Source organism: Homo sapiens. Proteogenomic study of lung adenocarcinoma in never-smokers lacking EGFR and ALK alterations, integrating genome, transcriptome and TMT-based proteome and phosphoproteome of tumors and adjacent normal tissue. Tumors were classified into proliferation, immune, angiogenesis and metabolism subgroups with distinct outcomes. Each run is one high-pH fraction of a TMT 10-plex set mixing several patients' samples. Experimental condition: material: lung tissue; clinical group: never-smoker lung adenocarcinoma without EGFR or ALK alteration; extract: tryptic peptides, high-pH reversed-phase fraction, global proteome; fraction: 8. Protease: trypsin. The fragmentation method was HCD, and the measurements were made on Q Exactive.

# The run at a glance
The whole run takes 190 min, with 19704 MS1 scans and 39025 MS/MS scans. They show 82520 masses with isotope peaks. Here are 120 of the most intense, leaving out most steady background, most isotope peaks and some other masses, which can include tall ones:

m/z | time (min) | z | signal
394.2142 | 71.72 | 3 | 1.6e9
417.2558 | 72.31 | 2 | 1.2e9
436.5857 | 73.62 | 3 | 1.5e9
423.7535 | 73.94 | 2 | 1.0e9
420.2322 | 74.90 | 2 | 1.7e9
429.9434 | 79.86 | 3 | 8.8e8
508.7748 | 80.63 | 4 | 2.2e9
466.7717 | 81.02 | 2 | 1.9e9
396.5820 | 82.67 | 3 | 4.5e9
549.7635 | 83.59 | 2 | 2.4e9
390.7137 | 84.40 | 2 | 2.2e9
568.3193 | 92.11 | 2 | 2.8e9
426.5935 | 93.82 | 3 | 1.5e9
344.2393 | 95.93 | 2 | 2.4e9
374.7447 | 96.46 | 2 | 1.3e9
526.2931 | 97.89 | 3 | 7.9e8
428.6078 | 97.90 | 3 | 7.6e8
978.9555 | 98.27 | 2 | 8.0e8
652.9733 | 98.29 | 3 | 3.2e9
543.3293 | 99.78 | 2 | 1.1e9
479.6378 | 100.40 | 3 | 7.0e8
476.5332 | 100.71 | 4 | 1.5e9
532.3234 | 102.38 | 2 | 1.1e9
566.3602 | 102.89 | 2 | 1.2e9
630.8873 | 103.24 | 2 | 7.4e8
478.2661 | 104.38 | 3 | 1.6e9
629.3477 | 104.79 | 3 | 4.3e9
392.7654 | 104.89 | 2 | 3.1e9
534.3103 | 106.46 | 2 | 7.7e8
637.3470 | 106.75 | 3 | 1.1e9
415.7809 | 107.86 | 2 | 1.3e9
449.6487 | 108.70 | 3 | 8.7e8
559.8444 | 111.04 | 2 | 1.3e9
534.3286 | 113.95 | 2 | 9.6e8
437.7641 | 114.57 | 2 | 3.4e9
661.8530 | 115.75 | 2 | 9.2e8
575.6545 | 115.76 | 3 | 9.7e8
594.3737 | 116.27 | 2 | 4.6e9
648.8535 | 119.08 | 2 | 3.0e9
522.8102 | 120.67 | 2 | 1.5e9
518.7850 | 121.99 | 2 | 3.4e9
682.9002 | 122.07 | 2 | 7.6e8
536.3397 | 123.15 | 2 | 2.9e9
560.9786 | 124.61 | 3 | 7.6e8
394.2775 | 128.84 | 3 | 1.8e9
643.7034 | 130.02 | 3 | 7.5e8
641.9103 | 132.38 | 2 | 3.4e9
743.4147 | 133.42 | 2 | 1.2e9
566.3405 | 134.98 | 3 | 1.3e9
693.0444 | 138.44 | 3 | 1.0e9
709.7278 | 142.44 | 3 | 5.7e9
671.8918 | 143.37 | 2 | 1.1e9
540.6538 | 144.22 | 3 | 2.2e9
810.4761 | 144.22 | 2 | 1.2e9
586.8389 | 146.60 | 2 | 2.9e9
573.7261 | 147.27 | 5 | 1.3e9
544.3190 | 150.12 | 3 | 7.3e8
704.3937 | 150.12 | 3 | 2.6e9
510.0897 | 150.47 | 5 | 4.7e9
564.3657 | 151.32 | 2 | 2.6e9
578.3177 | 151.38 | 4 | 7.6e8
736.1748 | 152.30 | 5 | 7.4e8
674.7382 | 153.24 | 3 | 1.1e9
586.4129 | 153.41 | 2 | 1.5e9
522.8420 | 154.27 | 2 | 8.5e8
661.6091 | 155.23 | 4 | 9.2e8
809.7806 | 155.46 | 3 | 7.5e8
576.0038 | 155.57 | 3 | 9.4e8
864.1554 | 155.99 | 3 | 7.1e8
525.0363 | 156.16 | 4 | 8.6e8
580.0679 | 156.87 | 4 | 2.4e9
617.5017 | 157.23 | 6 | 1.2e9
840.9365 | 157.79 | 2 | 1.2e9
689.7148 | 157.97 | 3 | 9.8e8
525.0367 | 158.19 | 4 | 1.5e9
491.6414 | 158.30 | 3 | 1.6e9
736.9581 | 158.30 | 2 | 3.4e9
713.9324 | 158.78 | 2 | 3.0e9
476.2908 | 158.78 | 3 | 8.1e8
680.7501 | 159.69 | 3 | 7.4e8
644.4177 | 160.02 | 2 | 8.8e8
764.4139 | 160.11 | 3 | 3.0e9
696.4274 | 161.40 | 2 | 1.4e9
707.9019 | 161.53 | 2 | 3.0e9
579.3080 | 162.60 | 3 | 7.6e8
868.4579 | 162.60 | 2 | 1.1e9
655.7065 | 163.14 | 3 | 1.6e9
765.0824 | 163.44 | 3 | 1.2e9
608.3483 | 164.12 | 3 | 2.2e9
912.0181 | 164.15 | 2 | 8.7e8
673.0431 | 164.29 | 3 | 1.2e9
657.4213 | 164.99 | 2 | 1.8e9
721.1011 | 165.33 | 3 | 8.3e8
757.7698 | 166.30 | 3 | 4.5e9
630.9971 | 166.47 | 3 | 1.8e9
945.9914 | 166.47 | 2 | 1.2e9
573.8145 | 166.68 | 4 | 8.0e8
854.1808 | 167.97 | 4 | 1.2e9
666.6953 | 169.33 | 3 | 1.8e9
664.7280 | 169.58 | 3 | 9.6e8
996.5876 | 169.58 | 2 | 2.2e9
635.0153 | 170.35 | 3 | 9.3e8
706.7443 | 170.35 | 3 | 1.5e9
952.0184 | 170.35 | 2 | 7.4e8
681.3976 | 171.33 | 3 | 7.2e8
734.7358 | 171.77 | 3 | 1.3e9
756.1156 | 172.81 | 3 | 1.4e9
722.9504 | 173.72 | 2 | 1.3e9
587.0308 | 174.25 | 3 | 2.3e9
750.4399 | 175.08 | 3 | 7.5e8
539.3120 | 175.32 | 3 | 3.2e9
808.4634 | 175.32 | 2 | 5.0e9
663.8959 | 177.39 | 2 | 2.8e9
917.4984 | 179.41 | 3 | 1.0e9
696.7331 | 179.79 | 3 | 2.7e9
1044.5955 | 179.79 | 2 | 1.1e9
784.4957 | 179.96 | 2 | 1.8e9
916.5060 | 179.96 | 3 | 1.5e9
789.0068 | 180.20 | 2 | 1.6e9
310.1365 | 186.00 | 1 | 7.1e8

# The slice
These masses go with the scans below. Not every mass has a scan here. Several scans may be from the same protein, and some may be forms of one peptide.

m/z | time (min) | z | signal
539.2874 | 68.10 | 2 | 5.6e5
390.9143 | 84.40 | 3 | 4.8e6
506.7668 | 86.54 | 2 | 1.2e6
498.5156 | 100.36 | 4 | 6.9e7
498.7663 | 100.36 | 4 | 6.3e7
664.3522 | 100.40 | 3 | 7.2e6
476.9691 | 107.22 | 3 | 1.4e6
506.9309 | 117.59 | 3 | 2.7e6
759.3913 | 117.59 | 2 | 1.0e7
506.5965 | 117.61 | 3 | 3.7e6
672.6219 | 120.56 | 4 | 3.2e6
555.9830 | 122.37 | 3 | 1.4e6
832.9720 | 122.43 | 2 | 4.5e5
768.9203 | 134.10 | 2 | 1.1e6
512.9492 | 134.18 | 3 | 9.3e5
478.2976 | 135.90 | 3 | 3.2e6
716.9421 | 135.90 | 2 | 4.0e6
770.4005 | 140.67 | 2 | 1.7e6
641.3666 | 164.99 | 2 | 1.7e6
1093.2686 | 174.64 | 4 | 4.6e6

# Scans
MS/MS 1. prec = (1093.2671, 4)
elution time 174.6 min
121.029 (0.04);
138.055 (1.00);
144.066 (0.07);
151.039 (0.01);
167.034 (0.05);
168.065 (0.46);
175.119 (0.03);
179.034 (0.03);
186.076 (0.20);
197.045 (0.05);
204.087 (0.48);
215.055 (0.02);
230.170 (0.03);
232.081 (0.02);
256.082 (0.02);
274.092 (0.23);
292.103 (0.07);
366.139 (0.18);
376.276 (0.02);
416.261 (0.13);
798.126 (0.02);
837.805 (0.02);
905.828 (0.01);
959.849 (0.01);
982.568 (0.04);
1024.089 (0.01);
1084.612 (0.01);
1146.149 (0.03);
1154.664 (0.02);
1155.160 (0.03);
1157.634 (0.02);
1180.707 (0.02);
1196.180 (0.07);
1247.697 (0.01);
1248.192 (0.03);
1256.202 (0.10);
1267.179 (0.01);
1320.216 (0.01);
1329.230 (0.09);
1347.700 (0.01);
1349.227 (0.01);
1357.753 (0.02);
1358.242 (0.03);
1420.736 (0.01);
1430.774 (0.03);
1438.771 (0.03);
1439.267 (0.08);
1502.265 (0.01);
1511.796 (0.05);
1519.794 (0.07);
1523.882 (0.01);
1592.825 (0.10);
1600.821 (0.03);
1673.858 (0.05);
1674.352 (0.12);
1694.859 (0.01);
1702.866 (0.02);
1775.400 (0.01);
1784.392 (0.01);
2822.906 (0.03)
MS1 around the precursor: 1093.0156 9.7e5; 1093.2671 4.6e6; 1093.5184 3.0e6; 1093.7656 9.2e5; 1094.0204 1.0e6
Peak assignments:
HexNAc fragment oxonium 138.055
HexNAc fragment oxonium 144.066
HexNAc-2H2O oxonium 168.065
y1 175.119
HexNAc-H2O oxonium 186.076
HexNAc oxonium 204.087
intact tag 230.170
NeuAc-H2O oxonium 274.092
NeuAc oxonium 292.103
HexHexNAc oxonium 366.139
y3 416.261
Y1(3+) 837.805
y8 982.568
Y0(2+) 1154.664
Y0(2+) 13C 1155.160
y10 1180.707
Y1(2+) 1256.202
Y1+Fuc(2+) 1329.230
Y2(2+) 1357.753
Y2+Fuc(2+) 1430.774
Y3(2+) 1438.771
Y3(2+) 13C 1439.267
Y4(2+) 1519.794
y13 1523.882
Y5(2+) 1600.821
Rank 1: [+229.1629]-DAVRN[+2059.7349]LTEVVPQLLDQLR isolated at M+2, probability 0.90

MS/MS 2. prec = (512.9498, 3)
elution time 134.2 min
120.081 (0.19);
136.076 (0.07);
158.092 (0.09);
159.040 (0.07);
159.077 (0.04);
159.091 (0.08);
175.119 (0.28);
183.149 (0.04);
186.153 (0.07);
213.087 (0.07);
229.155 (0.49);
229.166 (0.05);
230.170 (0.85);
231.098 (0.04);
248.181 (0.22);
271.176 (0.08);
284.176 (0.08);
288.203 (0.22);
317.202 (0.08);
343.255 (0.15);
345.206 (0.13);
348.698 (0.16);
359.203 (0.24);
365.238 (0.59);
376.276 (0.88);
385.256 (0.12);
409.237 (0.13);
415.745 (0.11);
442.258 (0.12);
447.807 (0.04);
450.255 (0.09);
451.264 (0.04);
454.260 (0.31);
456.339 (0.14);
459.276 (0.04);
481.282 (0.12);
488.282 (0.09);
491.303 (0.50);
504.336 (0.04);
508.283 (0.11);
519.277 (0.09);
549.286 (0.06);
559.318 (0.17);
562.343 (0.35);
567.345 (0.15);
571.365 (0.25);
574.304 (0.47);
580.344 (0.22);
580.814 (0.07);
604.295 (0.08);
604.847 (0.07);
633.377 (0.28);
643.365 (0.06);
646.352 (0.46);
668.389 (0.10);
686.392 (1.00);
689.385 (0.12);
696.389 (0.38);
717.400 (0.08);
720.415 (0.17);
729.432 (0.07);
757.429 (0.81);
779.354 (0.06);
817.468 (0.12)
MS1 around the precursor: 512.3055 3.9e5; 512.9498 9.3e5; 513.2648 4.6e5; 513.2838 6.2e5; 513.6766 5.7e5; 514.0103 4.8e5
Peak assignments:
intact tag 230.170
b1 343.255
y1 376.276
b2 456.339
y2 491.303
y3 562.343
b3 571.365
y4 633.377
b4 686.392
a5 729.432
b5 757.429
Rank 1: [+229.1629]-LLDDAM[+15.9949]AADK[+229.1629], probability 0.99

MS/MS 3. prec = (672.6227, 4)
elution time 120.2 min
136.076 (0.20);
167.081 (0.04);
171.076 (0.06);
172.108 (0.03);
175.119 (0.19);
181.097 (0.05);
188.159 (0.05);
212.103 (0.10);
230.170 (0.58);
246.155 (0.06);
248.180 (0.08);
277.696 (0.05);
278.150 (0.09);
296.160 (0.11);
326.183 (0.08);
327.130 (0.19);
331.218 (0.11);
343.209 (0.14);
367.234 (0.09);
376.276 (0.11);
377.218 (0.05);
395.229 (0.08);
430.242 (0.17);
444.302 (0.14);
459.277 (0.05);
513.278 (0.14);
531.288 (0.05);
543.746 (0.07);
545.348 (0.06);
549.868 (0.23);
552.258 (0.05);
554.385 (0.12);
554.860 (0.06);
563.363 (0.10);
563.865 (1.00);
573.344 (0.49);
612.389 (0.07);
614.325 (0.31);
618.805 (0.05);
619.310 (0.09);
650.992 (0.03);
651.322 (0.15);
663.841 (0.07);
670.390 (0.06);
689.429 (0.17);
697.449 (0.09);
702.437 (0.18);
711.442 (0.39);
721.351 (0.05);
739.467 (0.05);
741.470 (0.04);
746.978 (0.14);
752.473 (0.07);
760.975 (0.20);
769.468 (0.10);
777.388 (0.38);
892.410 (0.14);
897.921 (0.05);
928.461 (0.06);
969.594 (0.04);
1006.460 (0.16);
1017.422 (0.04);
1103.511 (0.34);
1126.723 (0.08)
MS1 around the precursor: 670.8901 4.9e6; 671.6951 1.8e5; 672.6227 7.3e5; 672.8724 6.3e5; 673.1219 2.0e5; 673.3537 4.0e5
Peak assignments:
imm Y 136.076
y3(2+) 172.108
y1 175.119
PN internal 212.103
intact tag 230.170
y2 246.155
PPT-H2O internal 278.150
PPT internal 296.160
y3-NH3 326.183
PND internal 327.130
b1 331.218
y3 343.209
PPTV internal 395.229
y4 430.242
b2 444.302
y5-H2O 513.278
y5 531.288
a3 545.348
PVK[+229.1629] internal 554.385
b6-H2O(2+) 554.860
b6(2+) 563.865
b3 573.344
b7(2+) 612.389
y6-CH4SO 614.325
b4 670.390
b9-H2O(2+) 702.437
b9(2+) 711.442
a5 741.470
b10(2+) 760.975
b5 769.468
y7-CH4SO 777.388
y8-CH4SO 892.410
y9-CH4SO 1006.460
y10-CH4SO 1103.511
b6 1126.723
Rank 1: [+229.1629]-TLEPVK[+229.1629]PPTVPNDYM[+15.9949]TSPAR, probability 0.90

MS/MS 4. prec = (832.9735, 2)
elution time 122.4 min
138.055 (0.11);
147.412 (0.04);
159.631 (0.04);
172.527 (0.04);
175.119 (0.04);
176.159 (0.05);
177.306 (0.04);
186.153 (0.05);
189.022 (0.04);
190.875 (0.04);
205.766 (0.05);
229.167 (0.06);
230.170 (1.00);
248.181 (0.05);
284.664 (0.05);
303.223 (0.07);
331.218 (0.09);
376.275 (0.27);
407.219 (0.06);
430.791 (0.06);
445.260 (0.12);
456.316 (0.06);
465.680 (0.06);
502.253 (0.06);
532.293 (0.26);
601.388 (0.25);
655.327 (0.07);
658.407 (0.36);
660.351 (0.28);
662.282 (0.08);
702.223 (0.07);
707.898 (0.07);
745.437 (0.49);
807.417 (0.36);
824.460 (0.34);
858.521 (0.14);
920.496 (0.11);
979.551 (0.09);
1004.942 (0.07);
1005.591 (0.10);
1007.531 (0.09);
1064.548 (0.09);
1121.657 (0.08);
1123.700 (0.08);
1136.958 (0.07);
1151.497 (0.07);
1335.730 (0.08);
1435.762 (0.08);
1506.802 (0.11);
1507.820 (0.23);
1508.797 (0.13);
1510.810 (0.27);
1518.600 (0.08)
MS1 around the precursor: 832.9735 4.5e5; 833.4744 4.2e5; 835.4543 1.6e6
Peak assignments:
intact tag 230.170
a1 303.223
b1 331.218
y1 376.275
b2 445.260
b3 532.293
y3 601.388
y4 658.407
b4 660.351
y5 745.437
b5 807.417
prec-NH3(2+) 824.460
y6 858.521
b6 920.496
y7 1005.591
b7 1007.531
b8 1064.548
Rank 1: [+229.1629]-TNSQFLSGPQK[+229.1629], probability 0.99

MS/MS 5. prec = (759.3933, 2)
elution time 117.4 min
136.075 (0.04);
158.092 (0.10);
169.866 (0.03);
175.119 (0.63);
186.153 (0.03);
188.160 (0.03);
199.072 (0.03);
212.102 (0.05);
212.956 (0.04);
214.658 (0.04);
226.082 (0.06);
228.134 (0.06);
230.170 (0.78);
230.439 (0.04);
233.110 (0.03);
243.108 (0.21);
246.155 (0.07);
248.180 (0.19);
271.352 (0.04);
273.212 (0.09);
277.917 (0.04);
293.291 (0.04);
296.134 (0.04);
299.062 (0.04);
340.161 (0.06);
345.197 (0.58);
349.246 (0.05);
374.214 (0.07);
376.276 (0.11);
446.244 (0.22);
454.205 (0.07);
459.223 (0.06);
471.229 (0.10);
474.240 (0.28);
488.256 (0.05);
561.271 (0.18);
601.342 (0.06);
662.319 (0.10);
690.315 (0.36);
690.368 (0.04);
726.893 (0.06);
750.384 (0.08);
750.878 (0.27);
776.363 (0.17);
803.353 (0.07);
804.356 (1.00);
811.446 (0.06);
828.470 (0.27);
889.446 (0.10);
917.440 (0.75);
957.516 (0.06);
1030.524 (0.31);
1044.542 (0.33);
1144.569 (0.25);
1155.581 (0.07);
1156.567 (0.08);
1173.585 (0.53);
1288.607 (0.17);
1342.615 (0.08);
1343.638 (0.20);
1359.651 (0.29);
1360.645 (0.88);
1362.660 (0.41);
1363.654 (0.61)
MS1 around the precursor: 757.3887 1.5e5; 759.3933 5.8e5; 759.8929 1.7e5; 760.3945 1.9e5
Peak assignments:
y1-NH3 158.092
y1 175.119
NL internal 228.134
intact tag 230.170
NQ internal 243.108
y2 246.155
b1 345.197
y3 374.214
a2 446.244
y4-NH3 471.229
b2 474.240
y4 488.256
b3 561.271
y5 601.342
a4 662.319
b4 690.315
prec-H2O(2+) 750.384
prec-NH3(2+) 750.878
a5 776.363
b5 804.356
y7-NH3 811.446
y7 828.470
a6 889.446
b6 917.440
y8 957.516
b7 1030.524
y9 1044.542
b8 1144.569
y10-H2O 1155.581
y10-NH3 1156.567
y10 1173.585
Rank 1: [+229.1629]-DESENLLNQAR, probability 0.99

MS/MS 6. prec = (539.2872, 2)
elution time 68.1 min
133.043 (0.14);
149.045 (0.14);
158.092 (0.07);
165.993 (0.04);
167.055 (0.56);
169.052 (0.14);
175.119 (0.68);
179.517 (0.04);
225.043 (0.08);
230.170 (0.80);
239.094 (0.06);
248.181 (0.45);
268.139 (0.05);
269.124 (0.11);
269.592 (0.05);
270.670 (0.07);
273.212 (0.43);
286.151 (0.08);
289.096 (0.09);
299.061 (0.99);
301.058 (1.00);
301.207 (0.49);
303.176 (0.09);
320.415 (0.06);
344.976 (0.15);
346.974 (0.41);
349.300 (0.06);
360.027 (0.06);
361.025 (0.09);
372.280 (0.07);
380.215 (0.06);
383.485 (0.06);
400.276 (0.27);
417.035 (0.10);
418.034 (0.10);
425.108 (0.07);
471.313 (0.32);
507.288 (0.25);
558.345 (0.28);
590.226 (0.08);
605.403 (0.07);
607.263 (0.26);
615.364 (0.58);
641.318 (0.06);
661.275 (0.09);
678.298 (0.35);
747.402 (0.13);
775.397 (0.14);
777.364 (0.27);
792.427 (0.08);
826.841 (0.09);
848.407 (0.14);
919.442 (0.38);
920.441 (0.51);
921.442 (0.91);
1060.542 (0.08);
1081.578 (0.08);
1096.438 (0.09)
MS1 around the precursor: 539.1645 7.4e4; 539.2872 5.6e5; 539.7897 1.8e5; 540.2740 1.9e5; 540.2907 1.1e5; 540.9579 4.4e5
Peak assignments:
imm C(cam) 133.043
y1-NH3 158.092
y1 175.119
intact tag 230.170
a1 273.212
y2-NH3 286.151
b1 301.207
y2 303.176
a2 372.280
b2 400.276
b3 471.313
b4 558.345
y5 607.263
b5 615.364
y6-NH3 661.275
y6 678.298
a6 747.402
b6 775.397
y7 777.364
Rank 1: [+229.1629]-AVASGC[+57.0215]QR, probability 0.99

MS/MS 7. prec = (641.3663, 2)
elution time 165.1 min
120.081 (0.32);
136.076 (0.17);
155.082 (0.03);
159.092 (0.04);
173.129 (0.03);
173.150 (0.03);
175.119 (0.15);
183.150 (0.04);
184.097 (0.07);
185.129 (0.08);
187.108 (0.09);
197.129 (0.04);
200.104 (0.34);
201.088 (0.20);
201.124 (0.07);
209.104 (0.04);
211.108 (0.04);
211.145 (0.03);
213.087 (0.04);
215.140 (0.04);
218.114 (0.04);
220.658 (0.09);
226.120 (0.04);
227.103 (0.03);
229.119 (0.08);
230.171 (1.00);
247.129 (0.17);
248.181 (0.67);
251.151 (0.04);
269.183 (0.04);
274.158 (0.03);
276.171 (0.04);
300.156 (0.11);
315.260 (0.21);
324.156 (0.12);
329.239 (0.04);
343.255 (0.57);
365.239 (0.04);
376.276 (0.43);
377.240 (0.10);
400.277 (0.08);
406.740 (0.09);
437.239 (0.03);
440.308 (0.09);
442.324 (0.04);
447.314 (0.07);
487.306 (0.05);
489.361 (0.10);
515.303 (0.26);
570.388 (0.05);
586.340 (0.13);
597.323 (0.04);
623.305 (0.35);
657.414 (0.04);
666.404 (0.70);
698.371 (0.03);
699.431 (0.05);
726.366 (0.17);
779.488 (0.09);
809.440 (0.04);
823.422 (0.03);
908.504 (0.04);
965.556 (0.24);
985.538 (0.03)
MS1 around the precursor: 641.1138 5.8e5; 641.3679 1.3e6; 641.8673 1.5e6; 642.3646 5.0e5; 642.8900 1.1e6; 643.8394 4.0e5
Peak assignments: none made
Rank 1: no peptide assigned

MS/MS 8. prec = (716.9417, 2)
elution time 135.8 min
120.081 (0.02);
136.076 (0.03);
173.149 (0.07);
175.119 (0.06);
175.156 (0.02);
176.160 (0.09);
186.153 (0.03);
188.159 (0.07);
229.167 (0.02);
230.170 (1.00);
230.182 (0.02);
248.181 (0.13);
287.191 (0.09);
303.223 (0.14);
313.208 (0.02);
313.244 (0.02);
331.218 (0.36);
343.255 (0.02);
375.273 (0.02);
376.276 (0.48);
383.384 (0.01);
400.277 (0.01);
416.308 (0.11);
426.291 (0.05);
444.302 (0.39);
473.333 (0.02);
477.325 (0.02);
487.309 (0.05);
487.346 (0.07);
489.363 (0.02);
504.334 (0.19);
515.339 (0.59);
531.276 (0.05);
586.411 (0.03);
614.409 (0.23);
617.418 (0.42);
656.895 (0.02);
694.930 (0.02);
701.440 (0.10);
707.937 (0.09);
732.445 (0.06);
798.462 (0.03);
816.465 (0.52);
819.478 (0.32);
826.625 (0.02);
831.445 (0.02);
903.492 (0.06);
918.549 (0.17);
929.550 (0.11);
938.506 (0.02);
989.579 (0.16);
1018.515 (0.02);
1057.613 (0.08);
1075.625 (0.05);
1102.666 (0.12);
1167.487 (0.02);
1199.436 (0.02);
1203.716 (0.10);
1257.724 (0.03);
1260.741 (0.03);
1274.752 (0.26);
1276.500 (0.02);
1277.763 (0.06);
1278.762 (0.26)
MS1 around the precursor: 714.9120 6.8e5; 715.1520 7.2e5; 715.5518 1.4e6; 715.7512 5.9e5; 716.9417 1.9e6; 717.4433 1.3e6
Peak assignments:
intact tag 230.170
a1 303.223
b1 331.218
y1 376.276
a2 416.308
b2-H2O 426.291
b2 444.302
y2-NH3 487.309
a3 487.346
y2 504.334
b3 515.339
a4 586.411
b4 614.409
y3 617.418
b5 701.440
prec-H2O(2+) 707.937
y4 732.445
b6-H2O 798.462
b6 816.465
y5 819.478
y6 918.549
b7 929.550
y7 989.579
b8 1057.613
y8 1102.666
Rank 1: [+229.1629]-TLAVSDLQK[+229.1629], probability 0.99

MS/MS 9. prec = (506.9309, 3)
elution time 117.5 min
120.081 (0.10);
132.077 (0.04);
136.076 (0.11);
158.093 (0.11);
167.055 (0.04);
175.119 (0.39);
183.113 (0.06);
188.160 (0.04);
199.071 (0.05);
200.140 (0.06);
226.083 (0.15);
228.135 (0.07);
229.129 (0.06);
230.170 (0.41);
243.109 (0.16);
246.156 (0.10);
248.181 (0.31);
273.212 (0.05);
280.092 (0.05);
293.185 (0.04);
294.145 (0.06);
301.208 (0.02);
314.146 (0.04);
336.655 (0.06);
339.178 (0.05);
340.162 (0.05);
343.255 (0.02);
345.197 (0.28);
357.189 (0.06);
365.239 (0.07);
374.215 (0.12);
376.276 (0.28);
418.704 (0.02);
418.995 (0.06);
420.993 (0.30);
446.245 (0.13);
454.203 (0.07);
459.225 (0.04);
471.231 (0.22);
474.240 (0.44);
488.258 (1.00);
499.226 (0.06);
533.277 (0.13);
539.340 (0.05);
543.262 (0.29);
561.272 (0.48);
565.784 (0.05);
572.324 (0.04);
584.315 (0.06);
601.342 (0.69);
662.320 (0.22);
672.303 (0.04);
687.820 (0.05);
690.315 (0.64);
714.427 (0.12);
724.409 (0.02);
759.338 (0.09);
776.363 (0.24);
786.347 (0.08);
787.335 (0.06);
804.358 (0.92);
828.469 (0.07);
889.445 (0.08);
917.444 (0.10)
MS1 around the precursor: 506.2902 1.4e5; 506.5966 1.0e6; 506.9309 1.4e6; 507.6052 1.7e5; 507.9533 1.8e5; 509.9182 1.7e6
Peak assignments:
y1-NH3 158.093
y1 175.119
NL-CO internal 200.140
NL internal 228.135
y2-NH3 229.129
intact tag 230.170
NQ internal 243.109
y2 246.156
NQA internal 314.146
b1 345.197
y3-NH3 357.189
y3 374.215
a2 446.245
y4-NH3 471.231
b2 474.240
y4 488.258
a3 533.277
b3-H2O 543.262
b3 561.272
y5-NH3 584.315
y5 601.342
a4 662.320
b4-H2O 672.303
b4 690.315
y6 714.427
a5 776.363
b5-H2O 786.347
b5-NH3 787.335
b5 804.358
y7 828.469
a6 889.445
b6 917.444
Rank 1: [+229.1629]-DESENLLNQAR isolated at M+1, probability 0.99

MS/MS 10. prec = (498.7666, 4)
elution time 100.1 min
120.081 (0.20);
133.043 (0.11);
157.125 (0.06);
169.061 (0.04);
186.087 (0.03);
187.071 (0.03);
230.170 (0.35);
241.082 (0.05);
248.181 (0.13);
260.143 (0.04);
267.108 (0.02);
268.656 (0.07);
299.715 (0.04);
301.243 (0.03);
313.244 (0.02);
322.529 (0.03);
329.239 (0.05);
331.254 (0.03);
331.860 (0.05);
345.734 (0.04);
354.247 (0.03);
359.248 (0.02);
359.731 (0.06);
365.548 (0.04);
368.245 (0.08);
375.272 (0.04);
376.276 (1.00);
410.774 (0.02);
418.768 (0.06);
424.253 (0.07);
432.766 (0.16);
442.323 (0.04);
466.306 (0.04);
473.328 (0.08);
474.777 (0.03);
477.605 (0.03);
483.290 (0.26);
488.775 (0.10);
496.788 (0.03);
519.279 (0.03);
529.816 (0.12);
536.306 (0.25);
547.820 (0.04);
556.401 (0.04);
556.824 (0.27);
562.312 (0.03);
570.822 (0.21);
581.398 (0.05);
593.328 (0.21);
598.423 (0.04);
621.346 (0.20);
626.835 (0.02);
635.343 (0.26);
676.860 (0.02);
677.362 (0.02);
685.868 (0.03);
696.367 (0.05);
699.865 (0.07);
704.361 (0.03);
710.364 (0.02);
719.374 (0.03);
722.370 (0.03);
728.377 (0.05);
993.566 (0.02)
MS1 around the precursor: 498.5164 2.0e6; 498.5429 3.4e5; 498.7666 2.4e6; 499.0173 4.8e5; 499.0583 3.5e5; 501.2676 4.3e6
Peak assignments:
imm F 120.081
imm C(cam) 133.043
EG-H2O internal 169.061
EG internal 187.071
intact tag 230.170
y2-NH3(2+) 260.143
HE internal 267.108
y2(2+) 268.656
b3(2+) 299.715
a1 301.243
b1 329.239
b6(3+) 331.860
y1-NH3 359.248
b4-NH3(2+) 359.731
b4(2+) 368.245
y1 376.276
b5-NH3(2+) 424.253
b5(2+) 432.766
b2 442.323
b6-NH3(2+) 488.775
y2-NH3 519.279
y2 536.306
b7-NH3(2+) 562.312
b7(2+) 570.822
b3-NH3 581.398
y3 593.328
b3 598.423
b8-NH3(2+) 626.835
b8(2+) 635.343
b9(2+) 699.865
y4-H2O 704.361
b10-H2O(2+) 719.374
y4 722.370
b10(2+) 728.377
b6 993.566
Rank 1: [+229.1629]-VLRHEEFEEGC[+57.0215]K[+229.1629] isolated at M+1, probability 0.99

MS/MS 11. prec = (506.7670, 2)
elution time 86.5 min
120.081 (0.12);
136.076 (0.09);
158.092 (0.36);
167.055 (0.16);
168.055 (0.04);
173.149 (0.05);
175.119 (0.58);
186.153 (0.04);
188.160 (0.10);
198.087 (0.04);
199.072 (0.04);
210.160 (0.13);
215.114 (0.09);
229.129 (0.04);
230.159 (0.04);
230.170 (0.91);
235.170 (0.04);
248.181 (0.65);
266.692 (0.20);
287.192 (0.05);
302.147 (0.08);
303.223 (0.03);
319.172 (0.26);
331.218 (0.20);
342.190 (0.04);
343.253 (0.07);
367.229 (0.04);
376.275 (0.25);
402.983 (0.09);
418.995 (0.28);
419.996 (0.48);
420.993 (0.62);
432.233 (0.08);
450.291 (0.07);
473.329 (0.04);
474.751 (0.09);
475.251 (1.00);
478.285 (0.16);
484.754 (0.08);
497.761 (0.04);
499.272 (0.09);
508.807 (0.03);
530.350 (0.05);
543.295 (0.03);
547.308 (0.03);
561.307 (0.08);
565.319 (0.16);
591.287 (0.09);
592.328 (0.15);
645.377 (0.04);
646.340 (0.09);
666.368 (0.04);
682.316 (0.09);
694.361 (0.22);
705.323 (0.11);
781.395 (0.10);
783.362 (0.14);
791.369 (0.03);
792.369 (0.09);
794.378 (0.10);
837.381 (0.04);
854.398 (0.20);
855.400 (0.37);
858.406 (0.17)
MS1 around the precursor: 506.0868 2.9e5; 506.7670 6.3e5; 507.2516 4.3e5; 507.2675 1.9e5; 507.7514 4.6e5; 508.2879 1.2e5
Peak assignments:
imm F 120.081
y1-NH3 158.092
y1 175.119
y2-NH3 215.114
intact tag 230.170
y3-NH3 302.147
a1 303.223
y3 319.172
b1 331.218
a2 450.291
b2 478.285
prec-H2O(2+) 497.761
b3-H2O 547.308
b3 565.319
a4 666.368
y6 682.316
b4 694.361
b5 781.395
Rank 1: [+229.1629]-TFSESGR, probability 0.98

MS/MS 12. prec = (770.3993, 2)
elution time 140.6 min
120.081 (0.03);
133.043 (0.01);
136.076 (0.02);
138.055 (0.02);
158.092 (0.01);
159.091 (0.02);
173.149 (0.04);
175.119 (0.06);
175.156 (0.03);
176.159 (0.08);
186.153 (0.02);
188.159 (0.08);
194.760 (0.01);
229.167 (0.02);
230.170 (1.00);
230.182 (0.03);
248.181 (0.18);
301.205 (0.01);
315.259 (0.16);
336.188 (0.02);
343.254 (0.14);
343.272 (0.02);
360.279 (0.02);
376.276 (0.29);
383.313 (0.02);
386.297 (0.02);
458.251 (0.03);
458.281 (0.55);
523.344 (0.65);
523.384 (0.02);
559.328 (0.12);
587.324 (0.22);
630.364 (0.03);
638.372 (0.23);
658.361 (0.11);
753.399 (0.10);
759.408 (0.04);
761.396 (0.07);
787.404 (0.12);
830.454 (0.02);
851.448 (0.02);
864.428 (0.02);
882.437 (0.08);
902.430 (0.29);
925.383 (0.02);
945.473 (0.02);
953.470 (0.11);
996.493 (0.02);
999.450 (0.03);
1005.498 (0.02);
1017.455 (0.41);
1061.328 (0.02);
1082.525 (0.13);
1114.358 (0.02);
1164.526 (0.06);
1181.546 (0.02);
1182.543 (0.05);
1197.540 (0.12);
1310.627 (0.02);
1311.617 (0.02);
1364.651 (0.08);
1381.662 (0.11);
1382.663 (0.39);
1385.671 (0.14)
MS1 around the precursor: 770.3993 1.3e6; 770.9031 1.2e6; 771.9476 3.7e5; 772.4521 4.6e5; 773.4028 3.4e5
Peak assignments:
imm F 120.081
intact tag 230.170
a1 315.259
b1 343.254
y1 376.276
b2 458.281
y2 523.344
a3 559.328
b3 587.324
a4 630.364
y3 638.372
b4 658.361
y4 753.399
a5 759.408
prec-H2O(2+) 761.396
b5 787.404
y5-H2O 864.428
y5 882.437
b6 902.430
y6 953.470
b7-H2O 999.450
b7 1017.455
y7 1082.525
b8 1164.526
y8 1197.540
Rank 1: [+229.1629]-LDEAEDDFK[+229.1629], probability 0.99

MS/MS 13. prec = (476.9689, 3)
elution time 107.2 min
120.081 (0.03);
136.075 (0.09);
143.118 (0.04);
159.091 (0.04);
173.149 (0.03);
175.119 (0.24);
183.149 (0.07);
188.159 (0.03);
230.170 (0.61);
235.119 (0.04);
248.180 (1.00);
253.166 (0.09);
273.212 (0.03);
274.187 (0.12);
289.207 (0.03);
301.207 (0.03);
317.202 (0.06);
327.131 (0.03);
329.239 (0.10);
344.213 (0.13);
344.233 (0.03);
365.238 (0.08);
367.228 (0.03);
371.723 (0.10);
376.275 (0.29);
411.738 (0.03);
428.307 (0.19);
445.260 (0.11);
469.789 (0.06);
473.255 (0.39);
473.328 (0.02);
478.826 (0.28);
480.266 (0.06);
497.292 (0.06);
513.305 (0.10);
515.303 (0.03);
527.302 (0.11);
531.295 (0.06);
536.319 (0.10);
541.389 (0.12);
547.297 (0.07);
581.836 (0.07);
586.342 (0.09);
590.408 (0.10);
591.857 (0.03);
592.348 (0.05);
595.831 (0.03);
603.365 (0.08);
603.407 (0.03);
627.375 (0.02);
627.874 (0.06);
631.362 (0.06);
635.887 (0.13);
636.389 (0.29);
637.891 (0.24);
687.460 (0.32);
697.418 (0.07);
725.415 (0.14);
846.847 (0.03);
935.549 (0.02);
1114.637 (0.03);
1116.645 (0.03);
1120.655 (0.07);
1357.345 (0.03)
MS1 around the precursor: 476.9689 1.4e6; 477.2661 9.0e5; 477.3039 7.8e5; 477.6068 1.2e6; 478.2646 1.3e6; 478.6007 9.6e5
Peak assignments:
intact tag 230.170
b1 344.213
y4(2+) 344.233
b4(2+) 371.723
y1 376.275
b5-NH3(2+) 411.738
a2 445.260
b2 473.255
y6(2+) 478.826
b3 586.342
y3 590.408
y4 687.460
b4-NH3 725.415
b6-NH3 935.549
Rank 1: [+229.1629]-NELRPLTK[+229.1629], probability 0.98

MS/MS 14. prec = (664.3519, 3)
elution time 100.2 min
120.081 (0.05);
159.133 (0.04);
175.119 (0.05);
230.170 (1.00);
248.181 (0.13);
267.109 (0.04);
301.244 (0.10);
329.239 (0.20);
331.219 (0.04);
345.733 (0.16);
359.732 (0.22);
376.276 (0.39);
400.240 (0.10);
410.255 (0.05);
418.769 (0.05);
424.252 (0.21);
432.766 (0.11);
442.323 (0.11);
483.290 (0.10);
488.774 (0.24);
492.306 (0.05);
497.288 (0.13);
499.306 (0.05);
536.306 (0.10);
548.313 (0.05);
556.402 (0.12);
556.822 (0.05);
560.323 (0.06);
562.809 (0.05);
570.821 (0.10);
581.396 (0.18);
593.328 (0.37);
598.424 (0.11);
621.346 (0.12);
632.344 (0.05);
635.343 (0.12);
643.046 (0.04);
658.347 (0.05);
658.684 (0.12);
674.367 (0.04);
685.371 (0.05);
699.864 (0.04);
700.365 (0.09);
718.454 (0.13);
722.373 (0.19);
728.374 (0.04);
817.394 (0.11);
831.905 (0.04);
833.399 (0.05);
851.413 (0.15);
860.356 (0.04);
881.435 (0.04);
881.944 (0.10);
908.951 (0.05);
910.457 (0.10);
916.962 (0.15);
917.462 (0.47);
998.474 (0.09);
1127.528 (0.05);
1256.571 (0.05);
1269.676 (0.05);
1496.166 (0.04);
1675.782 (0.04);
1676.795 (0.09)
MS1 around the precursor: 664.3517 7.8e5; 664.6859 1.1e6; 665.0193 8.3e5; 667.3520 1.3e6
Peak assignments:
imm F 120.081
intact tag 230.170
HE internal 267.109
a1 301.244
b1 329.239
b4-NH3(2+) 359.732
y1 376.276
b5-NH3(2+) 424.252
b5(2+) 432.766
b2 442.323
b6-NH3(2+) 488.774
b6(2+) 497.288
y2 536.306
b7(2+) 570.821
b3-NH3 581.396
y3 593.328
b3 598.424
b8(2+) 635.343
prec-H2O(3+) 658.347
b9(2+) 699.864
b4-NH3 718.454
y4 722.373
b10(2+) 728.374
y11(2+) 831.905
y5-H2O 833.399
y5 851.413
y6 998.474
y7 1127.528
y8 1256.571
b8 1269.676
Rank 1: [+229.1629]-VLRHEEFEEGC[+57.0215]K[+229.1629], probability 0.99

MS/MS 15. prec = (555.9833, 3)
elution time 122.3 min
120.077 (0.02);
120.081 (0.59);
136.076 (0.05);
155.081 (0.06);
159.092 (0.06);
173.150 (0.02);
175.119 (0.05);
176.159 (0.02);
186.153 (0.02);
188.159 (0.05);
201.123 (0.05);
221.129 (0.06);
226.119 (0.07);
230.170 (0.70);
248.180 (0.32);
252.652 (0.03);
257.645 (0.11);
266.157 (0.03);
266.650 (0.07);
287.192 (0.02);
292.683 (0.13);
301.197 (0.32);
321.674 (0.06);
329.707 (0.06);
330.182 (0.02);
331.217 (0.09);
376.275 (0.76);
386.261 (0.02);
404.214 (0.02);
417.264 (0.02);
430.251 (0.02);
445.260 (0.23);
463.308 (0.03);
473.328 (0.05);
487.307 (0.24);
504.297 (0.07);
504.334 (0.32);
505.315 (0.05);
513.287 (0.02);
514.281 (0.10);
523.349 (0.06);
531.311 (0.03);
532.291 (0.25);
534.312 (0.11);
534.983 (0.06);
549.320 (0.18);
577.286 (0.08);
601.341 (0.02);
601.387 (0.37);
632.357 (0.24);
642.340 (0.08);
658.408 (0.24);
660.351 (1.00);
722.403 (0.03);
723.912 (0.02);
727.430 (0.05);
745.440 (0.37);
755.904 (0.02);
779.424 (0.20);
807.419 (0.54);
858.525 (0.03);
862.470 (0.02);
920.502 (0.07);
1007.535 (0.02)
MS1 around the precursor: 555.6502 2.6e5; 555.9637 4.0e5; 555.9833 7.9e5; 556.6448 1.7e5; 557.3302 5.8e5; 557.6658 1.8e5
Peak assignments:
imm F 120.081
GP internal 155.081
LS internal 201.123
PQ internal 226.119
intact tag 230.170
y3-NH3(2+) 292.683
y3(2+) 301.197
y4(2+) 329.707
b1 331.217
y1 376.275
a2 417.264
b2 445.260
y2-NH3 487.307
a3 504.297
y2 504.334
b3-H2O 514.281
b3 532.291
y3 601.387
a4 632.357
b4-H2O 642.340
y4 658.408
b4 660.351
y5-H2O 727.430
y5 745.440
a5 779.424
b5 807.419
y6 858.525
b6 920.502
b7 1007.535
Rank 1: [+229.1629]-TNSQFLSGPQK[+229.1629] isolated at M+1, probability 0.99

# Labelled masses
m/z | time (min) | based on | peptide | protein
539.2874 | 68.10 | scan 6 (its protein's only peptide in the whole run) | [+229.1629]-AVASGC[+57.0215]QR | C1QTNF6 (rests on one peptide)
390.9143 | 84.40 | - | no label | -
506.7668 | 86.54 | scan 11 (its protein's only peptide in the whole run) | [+229.1629]-TFSESGR | ZFP36 (rests on one peptide)
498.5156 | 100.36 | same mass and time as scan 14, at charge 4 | [+229.1629]-VLRHEEFEEGC[+57.0215]K[+229.1629] | GLOD4 (or a close relative)
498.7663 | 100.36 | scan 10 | [+229.1629]-VLRHEEFEEGC[+57.0215]K[+229.1629] isolated at M+1 | GLOD4 (or a close relative)
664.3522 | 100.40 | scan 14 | [+229.1629]-VLRHEEFEEGC[+57.0215]K[+229.1629] | GLOD4 (or a close relative)
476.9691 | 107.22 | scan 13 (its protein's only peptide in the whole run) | [+229.1629]-NELRPLTK[+229.1629] | MAN1C1 (rests on one peptide)
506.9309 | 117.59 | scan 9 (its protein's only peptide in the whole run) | [+229.1629]-DESENLLNQAR isolated at M+1 | LAMA4 (rests on one peptide)
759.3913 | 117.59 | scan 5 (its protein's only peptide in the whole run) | [+229.1629]-DESENLLNQAR | LAMA4 (rests on one peptide)
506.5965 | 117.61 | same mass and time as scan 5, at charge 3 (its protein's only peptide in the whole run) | [+229.1629]-DESENLLNQAR | LAMA4 (rests on one peptide)
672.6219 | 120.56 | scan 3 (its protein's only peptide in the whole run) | [+229.1629]-TLEPVK[+229.1629]PPTVPNDYM[+15.9949]TSPAR | ABI1 (rests on one peptide)
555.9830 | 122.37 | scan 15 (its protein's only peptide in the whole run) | [+229.1629]-TNSQFLSGPQK[+229.1629] isolated at M+1 | UTP25 (rests on one peptide)
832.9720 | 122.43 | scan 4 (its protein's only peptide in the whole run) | [+229.1629]-TNSQFLSGPQK[+229.1629] | UTP25 (rests on one peptide)
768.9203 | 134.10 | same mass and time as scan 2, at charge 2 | [+229.1629]-LLDDAM[+15.9949]AADK[+229.1629] | GLOD4 (or a close relative)
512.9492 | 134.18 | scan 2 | [+229.1629]-LLDDAM[+15.9949]AADK[+229.1629] | GLOD4 (or a close relative)
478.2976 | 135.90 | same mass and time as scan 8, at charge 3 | [+229.1629]-TLAVSDLQK[+229.1629] | GLOD4 (or a close relative)
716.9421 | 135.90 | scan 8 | [+229.1629]-TLAVSDLQK[+229.1629] | GLOD4 (or a close relative)
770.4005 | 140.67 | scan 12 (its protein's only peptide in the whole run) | [+229.1629]-LDEAEDDFK[+229.1629] | DNAJC3 (rests on one peptide)
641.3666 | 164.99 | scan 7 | no label | -
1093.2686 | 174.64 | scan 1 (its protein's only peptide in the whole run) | [+229.1629]-DAVRN[+2059.7349]LTEVVPQLLDQLR isolated at M+2 | LAMA4 (rests on one peptide)

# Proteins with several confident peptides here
- Scans 1, 5 and 9: 2 peptides of Laminin subunit alpha-4 (LAMA4, Q16363). These scans cover residues 667-677 and 783-800 of its 1823 residues.
- Scans 2, 8, 10 and 14: 3 peptides of Isoform 2 of Glyoxalase domain-containing protein 4 (GLOD4, Q9HC38-2). These scans cover residues 31-42, 142-150 and 274-283 of its 298 residues. Each could also come from a close relative.